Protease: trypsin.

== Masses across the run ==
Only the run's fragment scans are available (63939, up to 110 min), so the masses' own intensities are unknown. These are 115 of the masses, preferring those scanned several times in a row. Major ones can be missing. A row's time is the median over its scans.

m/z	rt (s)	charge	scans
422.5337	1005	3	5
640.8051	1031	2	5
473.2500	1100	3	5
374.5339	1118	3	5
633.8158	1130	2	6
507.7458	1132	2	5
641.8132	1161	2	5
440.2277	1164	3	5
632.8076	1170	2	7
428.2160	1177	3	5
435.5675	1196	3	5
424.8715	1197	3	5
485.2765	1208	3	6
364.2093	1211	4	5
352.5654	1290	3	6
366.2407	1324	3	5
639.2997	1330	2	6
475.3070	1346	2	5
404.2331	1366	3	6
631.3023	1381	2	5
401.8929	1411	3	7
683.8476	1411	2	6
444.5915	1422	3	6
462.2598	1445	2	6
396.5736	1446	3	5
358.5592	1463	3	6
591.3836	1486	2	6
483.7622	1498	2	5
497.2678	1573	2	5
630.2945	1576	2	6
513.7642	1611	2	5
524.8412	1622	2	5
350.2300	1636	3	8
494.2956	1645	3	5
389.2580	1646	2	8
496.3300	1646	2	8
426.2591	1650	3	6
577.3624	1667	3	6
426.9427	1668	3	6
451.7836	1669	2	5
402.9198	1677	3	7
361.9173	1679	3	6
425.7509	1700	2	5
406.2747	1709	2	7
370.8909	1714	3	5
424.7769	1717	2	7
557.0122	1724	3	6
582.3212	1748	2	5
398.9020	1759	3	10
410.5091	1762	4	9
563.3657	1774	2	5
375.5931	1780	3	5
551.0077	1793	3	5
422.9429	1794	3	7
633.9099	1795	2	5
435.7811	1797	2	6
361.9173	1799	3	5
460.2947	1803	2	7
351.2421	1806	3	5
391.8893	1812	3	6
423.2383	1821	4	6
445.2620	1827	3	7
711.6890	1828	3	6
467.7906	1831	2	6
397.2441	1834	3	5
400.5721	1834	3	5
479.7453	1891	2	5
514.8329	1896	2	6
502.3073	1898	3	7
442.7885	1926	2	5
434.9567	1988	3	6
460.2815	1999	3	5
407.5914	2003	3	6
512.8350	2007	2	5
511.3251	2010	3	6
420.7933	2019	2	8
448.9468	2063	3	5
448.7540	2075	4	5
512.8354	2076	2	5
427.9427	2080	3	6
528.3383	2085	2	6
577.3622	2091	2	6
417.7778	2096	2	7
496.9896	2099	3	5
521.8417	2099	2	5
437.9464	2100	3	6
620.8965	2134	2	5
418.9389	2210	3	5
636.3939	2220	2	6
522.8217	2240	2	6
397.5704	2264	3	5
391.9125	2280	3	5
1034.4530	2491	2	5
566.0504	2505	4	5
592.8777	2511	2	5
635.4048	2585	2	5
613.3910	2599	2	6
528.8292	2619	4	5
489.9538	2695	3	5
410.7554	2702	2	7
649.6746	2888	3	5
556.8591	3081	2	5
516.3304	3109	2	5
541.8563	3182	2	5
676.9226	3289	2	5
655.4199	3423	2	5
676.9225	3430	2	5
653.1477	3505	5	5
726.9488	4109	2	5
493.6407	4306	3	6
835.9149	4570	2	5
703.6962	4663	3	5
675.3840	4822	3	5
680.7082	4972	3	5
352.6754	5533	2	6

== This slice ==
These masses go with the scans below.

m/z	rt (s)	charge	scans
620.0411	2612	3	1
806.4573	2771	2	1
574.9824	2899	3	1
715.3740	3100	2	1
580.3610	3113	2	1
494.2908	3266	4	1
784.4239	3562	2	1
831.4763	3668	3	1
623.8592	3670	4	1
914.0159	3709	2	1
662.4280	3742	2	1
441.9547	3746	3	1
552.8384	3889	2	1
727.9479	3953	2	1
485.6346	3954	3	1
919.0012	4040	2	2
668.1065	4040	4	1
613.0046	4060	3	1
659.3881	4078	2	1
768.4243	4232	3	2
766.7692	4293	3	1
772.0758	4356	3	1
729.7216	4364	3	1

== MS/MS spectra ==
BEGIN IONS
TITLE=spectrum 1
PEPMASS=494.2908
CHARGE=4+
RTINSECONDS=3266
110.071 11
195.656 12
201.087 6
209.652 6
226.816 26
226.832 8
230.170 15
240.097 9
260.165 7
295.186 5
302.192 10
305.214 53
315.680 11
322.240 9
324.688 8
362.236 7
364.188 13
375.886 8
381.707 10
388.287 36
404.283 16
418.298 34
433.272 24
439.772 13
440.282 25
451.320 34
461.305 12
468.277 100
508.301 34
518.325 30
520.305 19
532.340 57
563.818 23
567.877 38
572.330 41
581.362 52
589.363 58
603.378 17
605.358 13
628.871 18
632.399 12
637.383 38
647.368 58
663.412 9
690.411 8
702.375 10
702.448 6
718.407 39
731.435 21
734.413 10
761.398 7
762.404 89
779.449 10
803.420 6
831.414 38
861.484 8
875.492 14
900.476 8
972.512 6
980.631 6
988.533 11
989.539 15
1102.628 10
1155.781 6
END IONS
Fragment annotation: 110.071 [immonium H] | 305.214 [intact tag] | 418.298 [b1] | 439.772 [y5^2] | 451.320 [y1] | 508.301 [y6^2] | 532.340 [b2] | 563.818 [y7-NH3^2] | 572.330 [y7^2] | 605.358 [y3-H2O] | 628.871 [y8^2] | 647.368 [b3] | 690.411 [a4] | 718.407 [b4]
Plausible peptides:
* (tmtpro)-INDAIQHVRDGK(tmtpro) (99%)

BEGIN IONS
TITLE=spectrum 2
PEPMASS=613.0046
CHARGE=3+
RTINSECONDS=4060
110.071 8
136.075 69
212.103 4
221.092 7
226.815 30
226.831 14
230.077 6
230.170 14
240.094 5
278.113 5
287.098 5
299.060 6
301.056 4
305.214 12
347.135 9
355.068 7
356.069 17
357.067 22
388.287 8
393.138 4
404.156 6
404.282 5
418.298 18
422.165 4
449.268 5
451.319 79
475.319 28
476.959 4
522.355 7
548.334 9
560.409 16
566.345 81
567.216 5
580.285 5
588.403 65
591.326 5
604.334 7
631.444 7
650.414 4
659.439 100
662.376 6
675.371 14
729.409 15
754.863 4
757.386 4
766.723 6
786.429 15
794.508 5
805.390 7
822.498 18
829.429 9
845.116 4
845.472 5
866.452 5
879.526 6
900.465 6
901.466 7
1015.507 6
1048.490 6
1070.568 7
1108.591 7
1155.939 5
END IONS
Fragment annotation: 136.075 [immonium Y] | 221.092 [int(YG)] | 230.077 [int(GGD)] | 278.113 [int(YGG)] | 287.098 [int(GGDG)] | 305.214 [intact tag] | 393.138 [int(YGGD)] | 418.298 [b1] | 451.319 [y1] | 475.319 [b2] | 548.334 [y2-H2O] | 560.409 [a3] | 566.345 [y2] | 588.403 [b3] | 631.444 [a4] | 659.439 [b4] | 729.409 [y3] | 786.429 [y4] | 794.508 [a5] | 822.498 [b5] | 879.526 [b6] | 1015.507 [y7] | 1108.591 [b9]
Plausible peptides:
* (tmtpro)-LGLAYGGDGYDK(tmtpro) (99%)

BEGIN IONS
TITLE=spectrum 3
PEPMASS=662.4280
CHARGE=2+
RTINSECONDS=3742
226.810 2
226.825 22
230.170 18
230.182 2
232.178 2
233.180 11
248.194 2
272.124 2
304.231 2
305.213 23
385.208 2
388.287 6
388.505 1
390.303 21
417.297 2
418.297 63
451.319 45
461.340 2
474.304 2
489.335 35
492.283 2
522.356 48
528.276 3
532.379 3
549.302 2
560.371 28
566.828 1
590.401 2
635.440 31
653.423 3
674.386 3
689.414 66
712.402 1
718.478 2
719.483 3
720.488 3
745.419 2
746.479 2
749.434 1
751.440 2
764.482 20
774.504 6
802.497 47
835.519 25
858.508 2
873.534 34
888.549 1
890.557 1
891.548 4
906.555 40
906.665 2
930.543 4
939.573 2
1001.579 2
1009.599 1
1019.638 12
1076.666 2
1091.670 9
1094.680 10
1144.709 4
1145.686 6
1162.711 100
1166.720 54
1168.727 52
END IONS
Fragment annotation: 272.124 [int(AAE)] | 305.213 [intact tag] | 385.208 [int(AAEI)] | 390.303 [a1] | 418.297 [b1] | 451.319 [y1] | 461.340 [a2] | 489.335 [b2] | 522.356 [y2] | 532.379 [a3] | 560.371 [b3] | 635.440 [y3] | 653.423 [p-H2O^2] | 689.414 [b4] | 746.479 [y4-H2O] | 764.482 [y4] | 774.504 [a5] | 802.497 [b5] | 835.519 [y5] | 873.534 [b6] | 888.549 [y6-H2O] | 906.555 [y6]
Plausible peptides:
* (tmtpro)-LAAEIAK(tmtpro) (95%)

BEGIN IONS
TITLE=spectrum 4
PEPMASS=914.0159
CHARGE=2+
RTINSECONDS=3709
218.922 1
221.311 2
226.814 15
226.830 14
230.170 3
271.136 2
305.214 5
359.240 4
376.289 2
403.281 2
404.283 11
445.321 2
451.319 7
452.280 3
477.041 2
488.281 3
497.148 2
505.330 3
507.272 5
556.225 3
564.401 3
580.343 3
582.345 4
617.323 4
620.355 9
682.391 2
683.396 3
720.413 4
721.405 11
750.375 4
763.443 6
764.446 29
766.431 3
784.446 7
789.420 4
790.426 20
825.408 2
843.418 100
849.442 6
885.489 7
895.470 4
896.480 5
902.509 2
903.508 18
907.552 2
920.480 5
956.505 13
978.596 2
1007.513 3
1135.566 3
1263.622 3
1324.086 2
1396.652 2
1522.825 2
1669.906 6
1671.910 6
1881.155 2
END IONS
Fragment annotation: 305.214 [intact tag] | 451.319 [y1] | 507.272 [b2] | 564.401 [y2] | 750.375 [b4] | 849.442 [b5] | 907.552 [y5] | 920.480 [b6] | 978.596 [y6] | 1007.513 [b7] | 1135.566 [b8] | 1263.622 [b9]
Plausible peptides:
* (tmtpro)-SDWGVASQQIK(tmtpro) (90%)

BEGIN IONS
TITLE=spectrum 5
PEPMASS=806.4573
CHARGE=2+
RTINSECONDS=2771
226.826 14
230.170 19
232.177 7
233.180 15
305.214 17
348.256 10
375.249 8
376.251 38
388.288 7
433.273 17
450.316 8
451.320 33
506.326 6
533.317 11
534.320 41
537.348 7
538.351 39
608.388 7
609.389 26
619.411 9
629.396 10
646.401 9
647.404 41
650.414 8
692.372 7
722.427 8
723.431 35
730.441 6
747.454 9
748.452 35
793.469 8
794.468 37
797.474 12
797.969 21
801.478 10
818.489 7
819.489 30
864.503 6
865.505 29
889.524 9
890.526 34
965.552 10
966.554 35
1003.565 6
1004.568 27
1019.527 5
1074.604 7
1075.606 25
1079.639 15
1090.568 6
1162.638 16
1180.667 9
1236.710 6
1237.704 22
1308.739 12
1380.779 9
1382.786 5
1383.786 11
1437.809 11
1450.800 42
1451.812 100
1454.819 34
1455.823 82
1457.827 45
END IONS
Fragment annotation: 305.214 [intact tag] | 433.273 [b2] | 451.320 [y1] | 650.414 [y4] | 692.372 [b5] | 1019.527 [b10] | 1090.568 [b11]
Plausible peptides:
* (tmtpro)-GAAGMAGAAGAAK(tmtpro) (90%)
Likely also present: (tmtpro)-AGTITAANASK(tmtpro) (2+, m/z 806.98): 534.320 [b3] | 538.351 [y2] | 609.389 [y3] | 647.404 [b4] | 723.431 [y4] | 748.452 [b5] | 794.468 [y5] | 819.489 [b6] | 865.505 [y6] | 890.526 [b7] | 966.554 [y7] | 1004.568 [b8] | 1075.606 [b9] | 1079.639 [y8] | 1162.638 [b10] | 1237.704 [y10]

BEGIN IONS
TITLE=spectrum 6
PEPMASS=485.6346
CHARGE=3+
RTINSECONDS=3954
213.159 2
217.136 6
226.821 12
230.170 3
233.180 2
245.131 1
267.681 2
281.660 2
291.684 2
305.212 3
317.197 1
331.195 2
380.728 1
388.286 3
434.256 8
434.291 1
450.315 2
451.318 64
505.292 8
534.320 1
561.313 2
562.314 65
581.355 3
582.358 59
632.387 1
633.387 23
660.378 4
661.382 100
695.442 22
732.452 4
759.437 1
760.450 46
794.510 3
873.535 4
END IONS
Fragment annotation: 213.159 [int(VL)] | 217.136 [int(LM-CO)] | 245.131 [int(LM)] | 291.684 [y2^2] | 305.212 [intact tag] | 434.256 [b1] | 434.291 [y1-NH3] | 451.318 [y1] | 505.292 [b2] | 534.320 [a3] | 562.314 [b3] | 582.358 [y2] | 633.387 [a4] | 661.382 [b4] | 695.442 [y3] | 732.452 [a5] | 760.450 [b5] | 794.510 [y4] | 873.535 [b6]
Plausible peptides:
* (tmtpro)-EAGVVLMK(tmtpro) (99%)

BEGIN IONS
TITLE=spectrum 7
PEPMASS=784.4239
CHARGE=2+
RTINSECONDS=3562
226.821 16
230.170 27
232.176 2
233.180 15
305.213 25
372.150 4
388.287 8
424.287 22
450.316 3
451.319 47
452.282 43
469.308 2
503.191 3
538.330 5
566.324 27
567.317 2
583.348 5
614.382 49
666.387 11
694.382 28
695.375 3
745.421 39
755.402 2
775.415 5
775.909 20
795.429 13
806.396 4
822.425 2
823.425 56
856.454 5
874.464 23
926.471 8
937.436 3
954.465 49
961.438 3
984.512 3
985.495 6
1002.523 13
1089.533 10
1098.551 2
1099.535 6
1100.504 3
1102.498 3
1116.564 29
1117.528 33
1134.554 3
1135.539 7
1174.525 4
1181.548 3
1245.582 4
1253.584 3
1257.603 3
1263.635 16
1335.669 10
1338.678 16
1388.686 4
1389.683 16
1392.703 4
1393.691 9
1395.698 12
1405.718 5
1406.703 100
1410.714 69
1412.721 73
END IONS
Fragment annotation: 305.213 [intact tag] | 372.150 [int(NQE)] | 424.287 [a1] | 451.319 [y1] | 452.282 [b1] | 503.191 [int(NQEM)] | 538.330 [a2] | 566.324 [b2] | 614.382 [y2] | 666.387 [a3] | 694.382 [b3] | 745.421 [y3] | 775.415 [p-H2O^2] | 775.909 [p-NH3^2] | 795.429 [a4] | 806.396 [b4-NH3] | 823.425 [b4] | 856.454 [y4-H2O] | 874.464 [y4] | 926.471 [a5] | 937.436 [b5-NH3] | 954.465 [b5] | 984.512 [y5-H2O] | 985.495 [y5-NH3] | 1002.523 [y5] | 1089.533 [a6] | 1098.551 [y6-H2O] | 1100.504 [b6-NH3] | 1116.564 [y6] | 1117.528 [b6]
Plausible peptides:
* (tmtpro)-FNQEMYK(tmtpro) (99%)

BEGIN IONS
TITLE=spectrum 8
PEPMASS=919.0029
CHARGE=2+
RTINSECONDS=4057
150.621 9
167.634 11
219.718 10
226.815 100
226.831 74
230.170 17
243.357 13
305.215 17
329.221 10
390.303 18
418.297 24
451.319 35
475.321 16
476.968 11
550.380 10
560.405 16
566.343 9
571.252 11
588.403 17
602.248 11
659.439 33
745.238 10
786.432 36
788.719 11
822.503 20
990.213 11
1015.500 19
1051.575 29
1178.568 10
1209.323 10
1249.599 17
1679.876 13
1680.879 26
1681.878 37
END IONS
Same neutral mass as scan 2, at another charge and at about the same time. Shared peaks include scan 2's b2, b3, b4, b5, y1, y2, y4 and y7.
Fragment annotation: 305.215 [intact tag] | 390.303 [a1] | 418.297 [b1] | 451.319 [y1] | 475.321 [b2] | 560.405 [a3] | 566.343 [y2] | 588.403 [b3] | 659.439 [b4] | 786.432 [y4] | 822.503 [b5] | 1015.500 [y7] | 1051.575 [b8] | 1178.568 [y8] | 1249.599 [y9]
Plausible peptides:
* (tmtpro)-LGLAYGGDGYDK(tmtpro) (99%)

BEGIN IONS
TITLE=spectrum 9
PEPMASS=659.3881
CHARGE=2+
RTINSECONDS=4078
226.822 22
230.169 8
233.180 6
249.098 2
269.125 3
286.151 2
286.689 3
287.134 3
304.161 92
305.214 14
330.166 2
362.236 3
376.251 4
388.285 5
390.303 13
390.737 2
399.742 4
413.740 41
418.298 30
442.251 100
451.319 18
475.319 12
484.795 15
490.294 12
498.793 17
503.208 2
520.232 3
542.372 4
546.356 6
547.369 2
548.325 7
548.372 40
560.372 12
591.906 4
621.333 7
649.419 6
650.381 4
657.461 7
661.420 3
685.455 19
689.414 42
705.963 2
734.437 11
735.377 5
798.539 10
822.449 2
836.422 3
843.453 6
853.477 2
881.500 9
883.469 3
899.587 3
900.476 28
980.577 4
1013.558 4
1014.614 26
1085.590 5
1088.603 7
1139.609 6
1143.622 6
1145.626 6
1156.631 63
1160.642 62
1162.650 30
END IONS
Fragment annotation: 286.151 [y2-H2O] | 287.134 [y2-NH3] | 304.161 [y2] | 305.214 [intact tag] | 330.166 [int(LTD)] | 390.303 [a1] | 418.298 [b1] | 475.319 [b2] | 503.208 [y4-NH3] | 520.232 [y4] | 650.381 [p-H2O^2] | 657.461 [a4] | 685.455 [b4] | 798.539 [b5] | 843.453 [y7] | 899.587 [b6] | 900.476 [y8] | 1014.614 [b7]
Plausible peptides:
* (tmtpro)-IGPLLTDER (99%)
Likely also present: (tmtpro)-ALAEHGIVFGEPK(tmtpro) (3+, m/z 659.39): 451.319 [y1] | 548.372 [y2] | 560.372 [b3] | 689.414 [b4] | 734.437 [y4] | 881.500 [y5] | 980.577 [y6]

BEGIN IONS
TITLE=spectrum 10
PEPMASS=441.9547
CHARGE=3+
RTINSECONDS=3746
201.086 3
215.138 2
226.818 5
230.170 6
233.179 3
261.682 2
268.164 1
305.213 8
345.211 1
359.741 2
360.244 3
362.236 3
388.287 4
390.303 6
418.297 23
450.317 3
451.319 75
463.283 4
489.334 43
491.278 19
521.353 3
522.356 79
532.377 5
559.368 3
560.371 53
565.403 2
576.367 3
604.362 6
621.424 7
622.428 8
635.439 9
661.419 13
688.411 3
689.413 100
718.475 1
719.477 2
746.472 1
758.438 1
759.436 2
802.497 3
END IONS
Same neutral mass as scan 3, in a different charge state and at about the same time. The peaks in common include scan 3's b1, b2, b3, b4, b5, y1, y2 and y3.
Fragment annotation: 201.086 [int(AE)] | 261.682 [y2^2] | 305.213 [intact tag] | 390.303 [a1] | 418.297 [b1] | 451.319 [y1] | 489.334 [b2] | 522.356 [y2] | 532.377 [a3] | 560.371 [b3] | 635.439 [y3] | 661.419 [a4] | 689.413 [b4] | 746.472 [y4-H2O] | 802.497 [b5]
Plausible peptides:
* (tmtpro)-LAAEIAK(tmtpro) (95%)

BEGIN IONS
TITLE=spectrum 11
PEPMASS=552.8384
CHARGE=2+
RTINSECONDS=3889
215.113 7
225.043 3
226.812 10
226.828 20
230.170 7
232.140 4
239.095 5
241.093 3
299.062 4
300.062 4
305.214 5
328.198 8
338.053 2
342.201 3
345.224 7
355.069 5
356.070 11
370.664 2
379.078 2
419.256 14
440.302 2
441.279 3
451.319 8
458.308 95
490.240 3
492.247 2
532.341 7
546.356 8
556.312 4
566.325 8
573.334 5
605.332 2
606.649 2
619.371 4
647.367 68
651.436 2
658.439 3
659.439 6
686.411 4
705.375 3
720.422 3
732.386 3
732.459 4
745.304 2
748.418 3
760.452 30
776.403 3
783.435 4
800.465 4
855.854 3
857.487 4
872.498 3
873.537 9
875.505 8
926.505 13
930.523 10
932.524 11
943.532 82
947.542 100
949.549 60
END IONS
Fragment annotation: 215.113 [y2-NH3] | 232.140 [y2] | 305.214 [intact tag] | 328.198 [y3-NH3] | 342.201 [int(LDI)] | 345.224 [y3] | 419.256 [b1] | 441.279 [y4-NH3] | 458.308 [y4] | 532.341 [b2] | 556.312 [y5-NH3] | 573.334 [y5] | 619.371 [a3] | 647.367 [b3] | 732.459 [a4] | 760.452 [b4] | 873.537 [b5]
Plausible peptides:
* (tmtpro)-NLDILGR (98%)

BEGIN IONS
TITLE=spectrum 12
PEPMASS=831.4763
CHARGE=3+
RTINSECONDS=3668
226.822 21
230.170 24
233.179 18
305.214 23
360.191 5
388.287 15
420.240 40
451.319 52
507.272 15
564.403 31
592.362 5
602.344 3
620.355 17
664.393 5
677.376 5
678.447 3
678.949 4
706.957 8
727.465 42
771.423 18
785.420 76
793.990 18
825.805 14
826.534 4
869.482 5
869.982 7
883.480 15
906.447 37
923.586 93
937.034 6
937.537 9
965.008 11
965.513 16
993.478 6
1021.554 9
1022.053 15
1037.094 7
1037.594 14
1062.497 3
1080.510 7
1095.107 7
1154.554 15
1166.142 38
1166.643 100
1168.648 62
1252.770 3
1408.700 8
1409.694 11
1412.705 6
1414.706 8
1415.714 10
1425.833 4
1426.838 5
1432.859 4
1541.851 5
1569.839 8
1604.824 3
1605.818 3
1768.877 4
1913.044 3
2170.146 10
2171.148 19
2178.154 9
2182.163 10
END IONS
Fragment annotation: 305.214 [intact tag] | 360.191 [int(PVY)] | 420.240 [b1] | 451.319 [y1] | 507.272 [b2] | 564.403 [y2] | 592.362 [a3] | 602.344 [b3-H2O] | 620.355 [b3] | 664.393 [int(SSGK(tmtpro))] | 677.376 [b4] | 678.447 [y6^2] | 678.949 [y6^2 13C] | 706.957 [y7^2] | 727.465 [y3] | 785.420 [b10^2] | 793.990 [y9^2] | 825.805 [p-NH3^3] | 826.534 [y4] | 883.480 [b12^2] | 906.447 [b6] | 923.586 [y5] | 937.034 [y12^2] | 937.537 [y12^2 13C] | 965.008 [b13^2] | 965.513 [b13^2 13C] | 993.478 [b7] | 1021.554 [b14^2] | 1022.053 [b14^2 13C] | 1037.094 [y14^2] | 1037.594 [y14^2 13C] | 1062.497 [b8-H2O] | 1080.510 [b8] | 1569.839 [b10]
Plausible peptides:
* (tmtpro)-DSLGNDSSGK(tmtpro)PVYLK(tmtpro) (99%)

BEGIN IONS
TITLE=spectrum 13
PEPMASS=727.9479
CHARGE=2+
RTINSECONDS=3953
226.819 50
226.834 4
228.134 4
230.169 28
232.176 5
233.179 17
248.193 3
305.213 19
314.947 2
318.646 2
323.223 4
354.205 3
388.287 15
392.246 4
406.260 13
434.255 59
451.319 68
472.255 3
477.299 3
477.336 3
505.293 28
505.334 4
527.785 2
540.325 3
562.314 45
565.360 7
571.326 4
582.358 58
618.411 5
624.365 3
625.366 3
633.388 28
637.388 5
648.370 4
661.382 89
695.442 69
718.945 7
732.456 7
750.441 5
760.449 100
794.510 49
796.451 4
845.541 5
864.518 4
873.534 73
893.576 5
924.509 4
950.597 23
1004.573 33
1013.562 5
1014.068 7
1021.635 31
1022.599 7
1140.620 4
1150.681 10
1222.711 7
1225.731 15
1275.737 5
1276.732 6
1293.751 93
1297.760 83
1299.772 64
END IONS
The same neutral mass as scan 6, at another charge and at about the same time. Recurring here: that scan's b3, b4, b5, b6, y1, y2, y3 and y4.
Fragment annotation: 228.134 [int(AGV)] | 305.213 [intact tag] | 406.260 [a1] | 434.255 [b1] | 451.319 [y1] | 477.299 [a2] | 505.293 [b2] | 562.314 [b3] | 582.358 [y2] | 633.388 [a4] | 661.382 [b4] | 695.442 [y3] | 718.945 [p-H2O^2] | 732.456 [a5] | 760.449 [b5] | 794.510 [y4] | 845.541 [a6] | 873.534 [b6] | 893.576 [y5] | 950.597 [y6] | 1004.573 [b7] | 1021.635 [y7]
Plausible peptides:
* (tmtpro)-EAGVVLMK(tmtpro) (99%)

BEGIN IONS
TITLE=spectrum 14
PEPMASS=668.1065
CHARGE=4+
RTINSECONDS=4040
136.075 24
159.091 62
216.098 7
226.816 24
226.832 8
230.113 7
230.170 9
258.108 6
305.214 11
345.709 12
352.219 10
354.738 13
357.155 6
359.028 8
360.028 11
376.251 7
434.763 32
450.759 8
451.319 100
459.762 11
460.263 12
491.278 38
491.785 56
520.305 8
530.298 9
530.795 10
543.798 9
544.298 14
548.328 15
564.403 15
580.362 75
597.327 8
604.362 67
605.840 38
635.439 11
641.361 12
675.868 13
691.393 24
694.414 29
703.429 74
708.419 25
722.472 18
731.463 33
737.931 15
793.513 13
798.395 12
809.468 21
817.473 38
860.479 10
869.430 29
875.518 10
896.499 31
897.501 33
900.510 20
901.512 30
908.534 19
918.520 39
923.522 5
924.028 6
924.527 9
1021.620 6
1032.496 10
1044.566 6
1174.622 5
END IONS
Fragment annotation: 136.075 [immonium Y] | 305.214 [intact tag] | 354.738 [y3^2] | 451.319 [y1] | 520.305 [b2] | 694.414 [y10^2] | 737.931 [y11^2] | 798.395 [b4] | 869.430 [b5] | 1032.496 [b6]
Plausible peptides:
* (tmtpro)-TNYDAYYSPGSPLLDTRK(tmtpro) (90%)
Likely also present: (tmtpro)-ADLVNTWSTQEK(tmtpro) (3+, m/z 667.37): 491.278 [b2] | 580.362 [y2] | 604.362 [b3] | 703.429 [b4] | 708.419 [y3] | 809.468 [y4] | 817.473 [b5] | 896.499 [y5] | 918.520 [b6]

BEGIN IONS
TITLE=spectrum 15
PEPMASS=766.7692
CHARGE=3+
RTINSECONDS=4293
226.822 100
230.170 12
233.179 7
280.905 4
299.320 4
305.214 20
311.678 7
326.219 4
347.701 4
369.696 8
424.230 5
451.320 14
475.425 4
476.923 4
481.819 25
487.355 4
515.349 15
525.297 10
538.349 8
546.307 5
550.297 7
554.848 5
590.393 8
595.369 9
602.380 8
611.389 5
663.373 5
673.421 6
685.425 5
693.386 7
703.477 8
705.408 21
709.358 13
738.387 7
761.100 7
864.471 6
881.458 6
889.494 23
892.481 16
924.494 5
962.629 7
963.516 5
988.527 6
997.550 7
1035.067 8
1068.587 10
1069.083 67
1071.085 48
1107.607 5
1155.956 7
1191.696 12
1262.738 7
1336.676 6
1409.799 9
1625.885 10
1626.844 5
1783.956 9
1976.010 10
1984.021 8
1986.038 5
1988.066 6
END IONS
Fragment annotation: 305.214 [intact tag] | 451.320 [y1] | 481.819 [y5^2] | 487.355 [a2] | 515.349 [b2] | 590.393 [y2-NH3] | 602.380 [b3] | 673.421 [b4] | 703.477 [y3-NH3] | 705.408 [y10^2] | 761.100 [p-NH3^3] | 889.494 [b6] | 892.481 [y14^2] | 924.494 [b15^2] | 962.629 [y5] | 1107.607 [b8] | 1191.696 [y8] | 1262.738 [y9] | 1336.676 [b11] | 1409.799 [y10] | 1625.885 [y12] | 1783.956 [y14]
Plausible peptides:
* (tmtpro)-PISATDFAGGDEIIRK(tmtpro) (99%)

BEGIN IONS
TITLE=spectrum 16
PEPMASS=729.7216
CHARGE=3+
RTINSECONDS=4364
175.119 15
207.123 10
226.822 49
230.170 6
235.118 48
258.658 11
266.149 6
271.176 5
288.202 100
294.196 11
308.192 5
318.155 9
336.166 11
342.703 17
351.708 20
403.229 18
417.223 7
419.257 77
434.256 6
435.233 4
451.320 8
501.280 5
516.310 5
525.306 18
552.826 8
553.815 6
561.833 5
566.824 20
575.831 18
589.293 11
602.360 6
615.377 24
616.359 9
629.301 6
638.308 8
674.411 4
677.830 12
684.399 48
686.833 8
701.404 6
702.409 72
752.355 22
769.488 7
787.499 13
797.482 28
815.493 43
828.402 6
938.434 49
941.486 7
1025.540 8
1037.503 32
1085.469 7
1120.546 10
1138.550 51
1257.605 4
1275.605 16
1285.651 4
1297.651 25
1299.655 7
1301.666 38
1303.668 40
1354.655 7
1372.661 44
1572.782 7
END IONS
Fragment annotation: 175.119 [y1] | 207.123 [int(PH-CO)] | 235.118 [int(PH)] | 271.176 [y2-NH3] | 288.202 [y2] | 318.155 [int(PHT-H2O)] | 336.166 [int(PHT)] | 403.229 [y3] | 419.257 [b1] | 435.233 [int(SIPH)] | 516.310 [b2] | 525.306 [b7^2] | 566.824 [b8-H2O^2] | 575.831 [b8^2] | 589.293 [y5] | 615.377 [b3] | 616.359 [b9-H2O^2] | 629.301 [y10-H2O^2] | 638.308 [y10^2] | 674.411 [a4] | 677.830 [y11-H2O^2] | 684.399 [b4-H2O] | 686.833 [y11^2] | 702.409 [b4] | 752.355 [y6] | 787.499 [a5] | 797.482 [b5-H2O] | 815.493 [b5] | 938.434 [y7] | 1037.503 [y8] | 1120.546 [y9-H2O] | 1138.550 [y9] | 1257.605 [y10-H2O] | 1275.605 [y10] | 1354.655 [y11-H2O] | 1372.661 [y11] | 1572.782 [y13]
Plausible peptides:
* (tmtpro)-NPVSIPHTVWYADDIR (99%)

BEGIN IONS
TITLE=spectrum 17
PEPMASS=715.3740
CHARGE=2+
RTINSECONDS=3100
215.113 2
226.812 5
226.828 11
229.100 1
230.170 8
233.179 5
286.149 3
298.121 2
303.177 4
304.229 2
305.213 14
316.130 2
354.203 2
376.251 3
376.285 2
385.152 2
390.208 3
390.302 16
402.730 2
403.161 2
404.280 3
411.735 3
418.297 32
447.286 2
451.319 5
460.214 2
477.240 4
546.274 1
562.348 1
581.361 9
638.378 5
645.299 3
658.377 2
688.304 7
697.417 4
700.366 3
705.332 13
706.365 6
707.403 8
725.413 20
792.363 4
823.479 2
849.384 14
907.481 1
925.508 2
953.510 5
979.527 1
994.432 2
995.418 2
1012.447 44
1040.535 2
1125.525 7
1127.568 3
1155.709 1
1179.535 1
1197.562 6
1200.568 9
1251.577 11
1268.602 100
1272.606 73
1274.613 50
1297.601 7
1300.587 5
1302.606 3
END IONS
Fragment annotation: 215.113 [y2-NH3] | 286.149 [y3-NH3] | 298.121 [int(SPM-H2O)] | 303.177 [y3] | 305.213 [intact tag] | 316.130 [int(SPM)] | 390.208 [y4] | 390.302 [a1] | 403.161 [int(SPMS)] | 418.297 [b1] | 460.214 [y5-NH3] | 477.240 [y5] | 581.361 [b2] | 638.378 [b3] | 688.304 [y7-NH3] | 697.417 [a4] | 705.332 [y7] | 706.365 [p-H2O^2] | 707.403 [b4-H2O] | 725.413 [b4] | 792.363 [y8] | 849.384 [y9] | 925.508 [a6] | 953.510 [b6] | 994.432 [y10-H2O] | 995.418 [y10-NH3] | 1012.447 [y10] | 1040.535 [b7] | 1127.568 [b8]
Plausible peptides:
* (tmtpro)-IYGSPMSSAGR (99%)

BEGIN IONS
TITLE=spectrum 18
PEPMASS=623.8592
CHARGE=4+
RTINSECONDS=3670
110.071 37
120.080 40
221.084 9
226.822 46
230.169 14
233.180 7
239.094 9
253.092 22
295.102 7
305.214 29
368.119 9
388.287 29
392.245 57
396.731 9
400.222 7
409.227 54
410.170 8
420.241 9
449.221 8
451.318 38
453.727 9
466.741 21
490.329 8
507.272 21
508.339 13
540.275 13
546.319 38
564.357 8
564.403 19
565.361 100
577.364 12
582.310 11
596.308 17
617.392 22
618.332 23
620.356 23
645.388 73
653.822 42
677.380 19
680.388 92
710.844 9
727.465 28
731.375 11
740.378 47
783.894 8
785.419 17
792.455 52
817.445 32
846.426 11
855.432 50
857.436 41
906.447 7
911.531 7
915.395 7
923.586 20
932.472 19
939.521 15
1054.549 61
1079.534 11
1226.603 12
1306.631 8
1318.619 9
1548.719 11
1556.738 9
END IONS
The same neutral mass as scan 12, in a different charge state and at about the same time. The peaks in common include scan 12's b3, b4, b6, b10^2, y1, y2, y3 and y5.
Fragment annotation: 305.214 [intact tag] | 392.245 [a1] | 420.241 [b1] | 451.318 [y1] | 507.272 [b2] | 564.403 [y2] | 620.356 [b3] | 677.380 [b4] | 727.465 [y3] | 785.419 [b10^2] | 906.447 [b6] | 923.586 [y5]
Plausible peptides:
* (tmtpro)-DSLGNDSSGK(tmtpro)PVYLK(tmtpro) (99%)
Likely also present: (tmtpro)-SPGVFFDHDGGK(tmtpro) (3+, m/z 624.34): 508.339 [y2] | 546.319 [b3] | 565.361 [y3] | 645.388 [b4] | 680.388 [y4] | 792.455 [b5] | 817.445 [y5] | 932.472 [y6] | 939.521 [b6] | 1054.549 [b7] | 1079.534 [y7] | 1226.603 [y8] | 1306.631 [b9]

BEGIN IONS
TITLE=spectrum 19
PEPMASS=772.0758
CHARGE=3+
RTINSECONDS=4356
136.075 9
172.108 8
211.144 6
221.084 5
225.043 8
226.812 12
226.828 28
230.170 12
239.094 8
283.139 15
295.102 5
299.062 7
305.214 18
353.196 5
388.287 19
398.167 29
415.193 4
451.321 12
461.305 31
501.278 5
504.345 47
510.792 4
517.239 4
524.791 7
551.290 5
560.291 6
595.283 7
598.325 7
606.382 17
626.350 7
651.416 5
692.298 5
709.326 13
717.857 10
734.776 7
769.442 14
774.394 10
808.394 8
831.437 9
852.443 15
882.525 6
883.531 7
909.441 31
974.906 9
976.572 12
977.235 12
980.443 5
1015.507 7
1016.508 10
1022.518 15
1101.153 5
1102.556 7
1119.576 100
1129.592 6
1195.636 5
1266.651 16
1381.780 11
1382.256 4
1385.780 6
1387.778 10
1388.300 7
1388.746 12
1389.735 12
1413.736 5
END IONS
Fragment annotation: 136.075 [immonium Y] | 211.144 [int(PL)] | 283.139 [int(PGQ)] | 305.214 [intact tag] | 398.167 [int(PGQD)] | 415.193 [y3-NH3] | 504.345 [b2] | 524.791 [b7^2] | 551.290 [y9-H2O^2] | 560.291 [y9^2] | 595.283 [y4] | 598.325 [b8^2] | 692.298 [y5-NH3] | 709.326 [y5] | 808.394 [y6] | 909.441 [y7] | 1022.518 [y8] | 1102.556 [y9-NH3] | 1119.576 [y9] | 1195.636 [b8] | 1266.651 [y10] | 1387.778 [b10-H2O] | 1388.746 [b10-NH3]
Plausible peptides:
* AK(tmtpro)PGQDFFPLTVNYQER (99%)

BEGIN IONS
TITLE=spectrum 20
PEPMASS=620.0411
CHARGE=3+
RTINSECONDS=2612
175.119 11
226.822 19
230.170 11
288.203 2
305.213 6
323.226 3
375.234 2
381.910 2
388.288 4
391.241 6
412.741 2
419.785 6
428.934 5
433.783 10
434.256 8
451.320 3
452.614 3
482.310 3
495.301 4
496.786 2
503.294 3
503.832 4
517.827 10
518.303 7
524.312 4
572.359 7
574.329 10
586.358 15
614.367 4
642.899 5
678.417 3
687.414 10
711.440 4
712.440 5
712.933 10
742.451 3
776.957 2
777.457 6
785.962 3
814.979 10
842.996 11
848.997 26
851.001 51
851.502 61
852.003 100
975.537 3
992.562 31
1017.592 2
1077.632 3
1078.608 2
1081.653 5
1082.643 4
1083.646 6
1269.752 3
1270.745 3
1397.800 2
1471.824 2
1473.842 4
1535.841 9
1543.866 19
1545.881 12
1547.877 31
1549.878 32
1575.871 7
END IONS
Fragment annotation: 175.119 [y1] | 288.203 [y2] | 305.213 [intact tag] | 375.234 [y3] | 412.741 [y7^2] | 433.783 [b2^2] | 434.256 [b1] | 482.310 [b3^2] | 496.786 [y9^2] | 503.294 [y4] | 517.827 [b4^2] | 574.329 [y5] | 586.358 [b5^2] | 614.367 [p-NH3^3] | 642.899 [b6^2] | 678.417 [b7^2] | 687.414 [y6] | 712.933 [y10^2] | 742.451 [b8^2] | 776.957 [b9-H2O^2] | 785.962 [b9^2] | 975.537 [y9-NH3] | 992.562 [y9]
Plausible peptides:
* (tmtpro)-EK(tmtpro)PAHLAQSIR (99%)

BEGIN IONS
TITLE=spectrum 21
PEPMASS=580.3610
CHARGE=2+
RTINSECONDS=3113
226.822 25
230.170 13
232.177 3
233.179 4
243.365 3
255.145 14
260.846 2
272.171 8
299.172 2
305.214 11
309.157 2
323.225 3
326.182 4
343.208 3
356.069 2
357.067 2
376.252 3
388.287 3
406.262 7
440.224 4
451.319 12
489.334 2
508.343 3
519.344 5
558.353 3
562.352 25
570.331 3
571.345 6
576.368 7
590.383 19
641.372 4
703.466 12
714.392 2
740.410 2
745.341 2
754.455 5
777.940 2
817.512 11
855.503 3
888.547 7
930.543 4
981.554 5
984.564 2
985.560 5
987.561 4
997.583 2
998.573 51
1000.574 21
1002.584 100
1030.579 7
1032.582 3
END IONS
Fragment annotation: 255.145 [y2-NH3] | 272.171 [y2] | 299.172 [int(ALN)] | 305.214 [intact tag] | 326.182 [y3-NH3] | 343.208 [y3] | 406.262 [b1] | 440.224 [y4-NH3] | 519.344 [b2] | 570.331 [y5] | 590.383 [b3] | 641.372 [y6] | 703.466 [b4] | 754.455 [y7] | 817.512 [b5] | 888.547 [b6]
Plausible peptides:
* (tmtpro)-TIALNAPR (90%)
* (tmtpro)-TLALNAPR (5%)
The sequence fits with Ile and with Leu.

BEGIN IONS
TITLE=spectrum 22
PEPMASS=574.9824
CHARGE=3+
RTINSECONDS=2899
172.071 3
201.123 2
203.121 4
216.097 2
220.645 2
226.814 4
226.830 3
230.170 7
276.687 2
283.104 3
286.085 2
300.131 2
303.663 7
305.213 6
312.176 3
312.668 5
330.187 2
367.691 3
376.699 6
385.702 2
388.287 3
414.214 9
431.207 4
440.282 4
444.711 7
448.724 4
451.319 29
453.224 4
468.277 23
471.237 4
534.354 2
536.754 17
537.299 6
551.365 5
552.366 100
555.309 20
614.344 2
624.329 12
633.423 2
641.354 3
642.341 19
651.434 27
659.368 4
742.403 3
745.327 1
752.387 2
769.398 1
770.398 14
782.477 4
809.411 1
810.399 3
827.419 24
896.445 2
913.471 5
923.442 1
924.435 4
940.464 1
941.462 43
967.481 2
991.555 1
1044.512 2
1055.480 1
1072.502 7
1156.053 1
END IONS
Fragment annotation: 172.071 [int(GN)] | 201.123 [int(VT)] | 216.097 [int(SQ)] | 276.687 [y2^2] | 300.131 [int(QGN)] | 305.213 [intact tag] | 440.282 [a1] | 451.319 [y1] | 468.277 [b1] | 534.354 [y2-H2O] | 537.299 [b2-H2O] | 552.366 [y2] | 555.309 [b2] | 614.344 [a3] | 624.329 [b3-H2O] | 633.423 [y3-H2O] | 642.341 [b3] | 651.434 [y3] | 742.403 [a4] | 752.387 [b4-H2O] | 770.398 [b4] | 782.477 [y4] | 809.411 [b5-H2O] | 810.399 [b5-NH3] | 827.419 [b5] | 913.471 [a6] | 924.435 [b6-NH3] | 941.462 [b6] | 1044.512 [a7] | 1055.480 [b7-NH3] | 1072.502 [b7]
Plausible peptides:
* (tmtpro)-YSSQGNMVTK(tmtpro) (99%)

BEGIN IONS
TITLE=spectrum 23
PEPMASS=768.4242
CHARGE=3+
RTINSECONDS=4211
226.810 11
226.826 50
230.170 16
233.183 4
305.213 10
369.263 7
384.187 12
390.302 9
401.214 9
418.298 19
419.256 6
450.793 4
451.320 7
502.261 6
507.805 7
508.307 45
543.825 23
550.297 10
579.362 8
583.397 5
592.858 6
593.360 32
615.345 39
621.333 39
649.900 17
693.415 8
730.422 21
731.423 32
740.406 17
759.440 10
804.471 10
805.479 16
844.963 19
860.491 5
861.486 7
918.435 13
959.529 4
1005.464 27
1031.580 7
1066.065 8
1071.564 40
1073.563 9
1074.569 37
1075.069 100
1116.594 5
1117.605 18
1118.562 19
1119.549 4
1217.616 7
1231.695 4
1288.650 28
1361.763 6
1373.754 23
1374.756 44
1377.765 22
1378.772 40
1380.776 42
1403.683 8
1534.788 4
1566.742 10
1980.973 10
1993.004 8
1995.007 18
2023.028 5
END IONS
Fragment annotation: 305.213 [intact tag] | 369.263 [b1^2] | 384.187 [y3-NH3] | 401.214 [y3] | 450.793 [b2^2] | 502.261 [y4] | 508.307 [b3^2] | 543.825 [b4^2] | 593.360 [b5^2] | 615.345 [y5] | 649.900 [b6^2] | 693.415 [b7^2] | 844.963 [b10^2] | 918.435 [y8] | 1005.464 [y9] | 1118.562 [y10] | 1217.616 [y11] | 1288.650 [y12] | 1403.683 [y13] | 1566.742 [y14]
Plausible peptides:
* (tmtpro)-K(tmtpro)YDAVISGMDITPER (99%)

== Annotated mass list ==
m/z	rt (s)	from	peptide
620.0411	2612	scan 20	(tmtpro)-EK(tmtpro)PAHLAQSIR
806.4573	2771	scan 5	(tmtpro)-GAAGMAGAAGAAK(tmtpro)
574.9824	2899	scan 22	(tmtpro)-YSSQGNMVTK(tmtpro)
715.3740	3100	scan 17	(tmtpro)-IYGSPMSSAGR
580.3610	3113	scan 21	(tmtpro)-TIALNAPR
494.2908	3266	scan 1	(tmtpro)-INDAIQHVRDGK(tmtpro)
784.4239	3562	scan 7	(tmtpro)-FNQEMYK(tmtpro)
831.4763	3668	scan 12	(tmtpro)-DSLGNDSSGK(tmtpro)PVYLK(tmtpro)
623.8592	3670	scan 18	(tmtpro)-DSLGNDSSGK(tmtpro)PVYLK(tmtpro)
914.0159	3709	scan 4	(tmtpro)-SDWGVASQQIK(tmtpro)
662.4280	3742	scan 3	(tmtpro)-LAAEIAK(tmtpro)
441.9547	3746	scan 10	(tmtpro)-LAAEIAK(tmtpro)
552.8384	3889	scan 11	(tmtpro)-NLDILGR
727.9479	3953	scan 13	(tmtpro)-EAGVVLMK(tmtpro)
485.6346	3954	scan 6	(tmtpro)-EAGVVLMK(tmtpro)
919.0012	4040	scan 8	(tmtpro)-LGLAYGGDGYDK(tmtpro)
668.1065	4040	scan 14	(tmtpro)-TNYDAYYSPGSPLLDTRK(tmtpro)
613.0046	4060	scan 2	(tmtpro)-LGLAYGGDGYDK(tmtpro)
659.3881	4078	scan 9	(tmtpro)-IGPLLTDER
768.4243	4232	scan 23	(tmtpro)-K(tmtpro)YDAVISGMDITPER
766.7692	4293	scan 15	(tmtpro)-PISATDFAGGDEIIRK(tmtpro)
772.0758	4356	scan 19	AK(tmtpro)PGQDFFPLTVNYQER
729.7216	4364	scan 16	(tmtpro)-NPVSIPHTVWYADDIR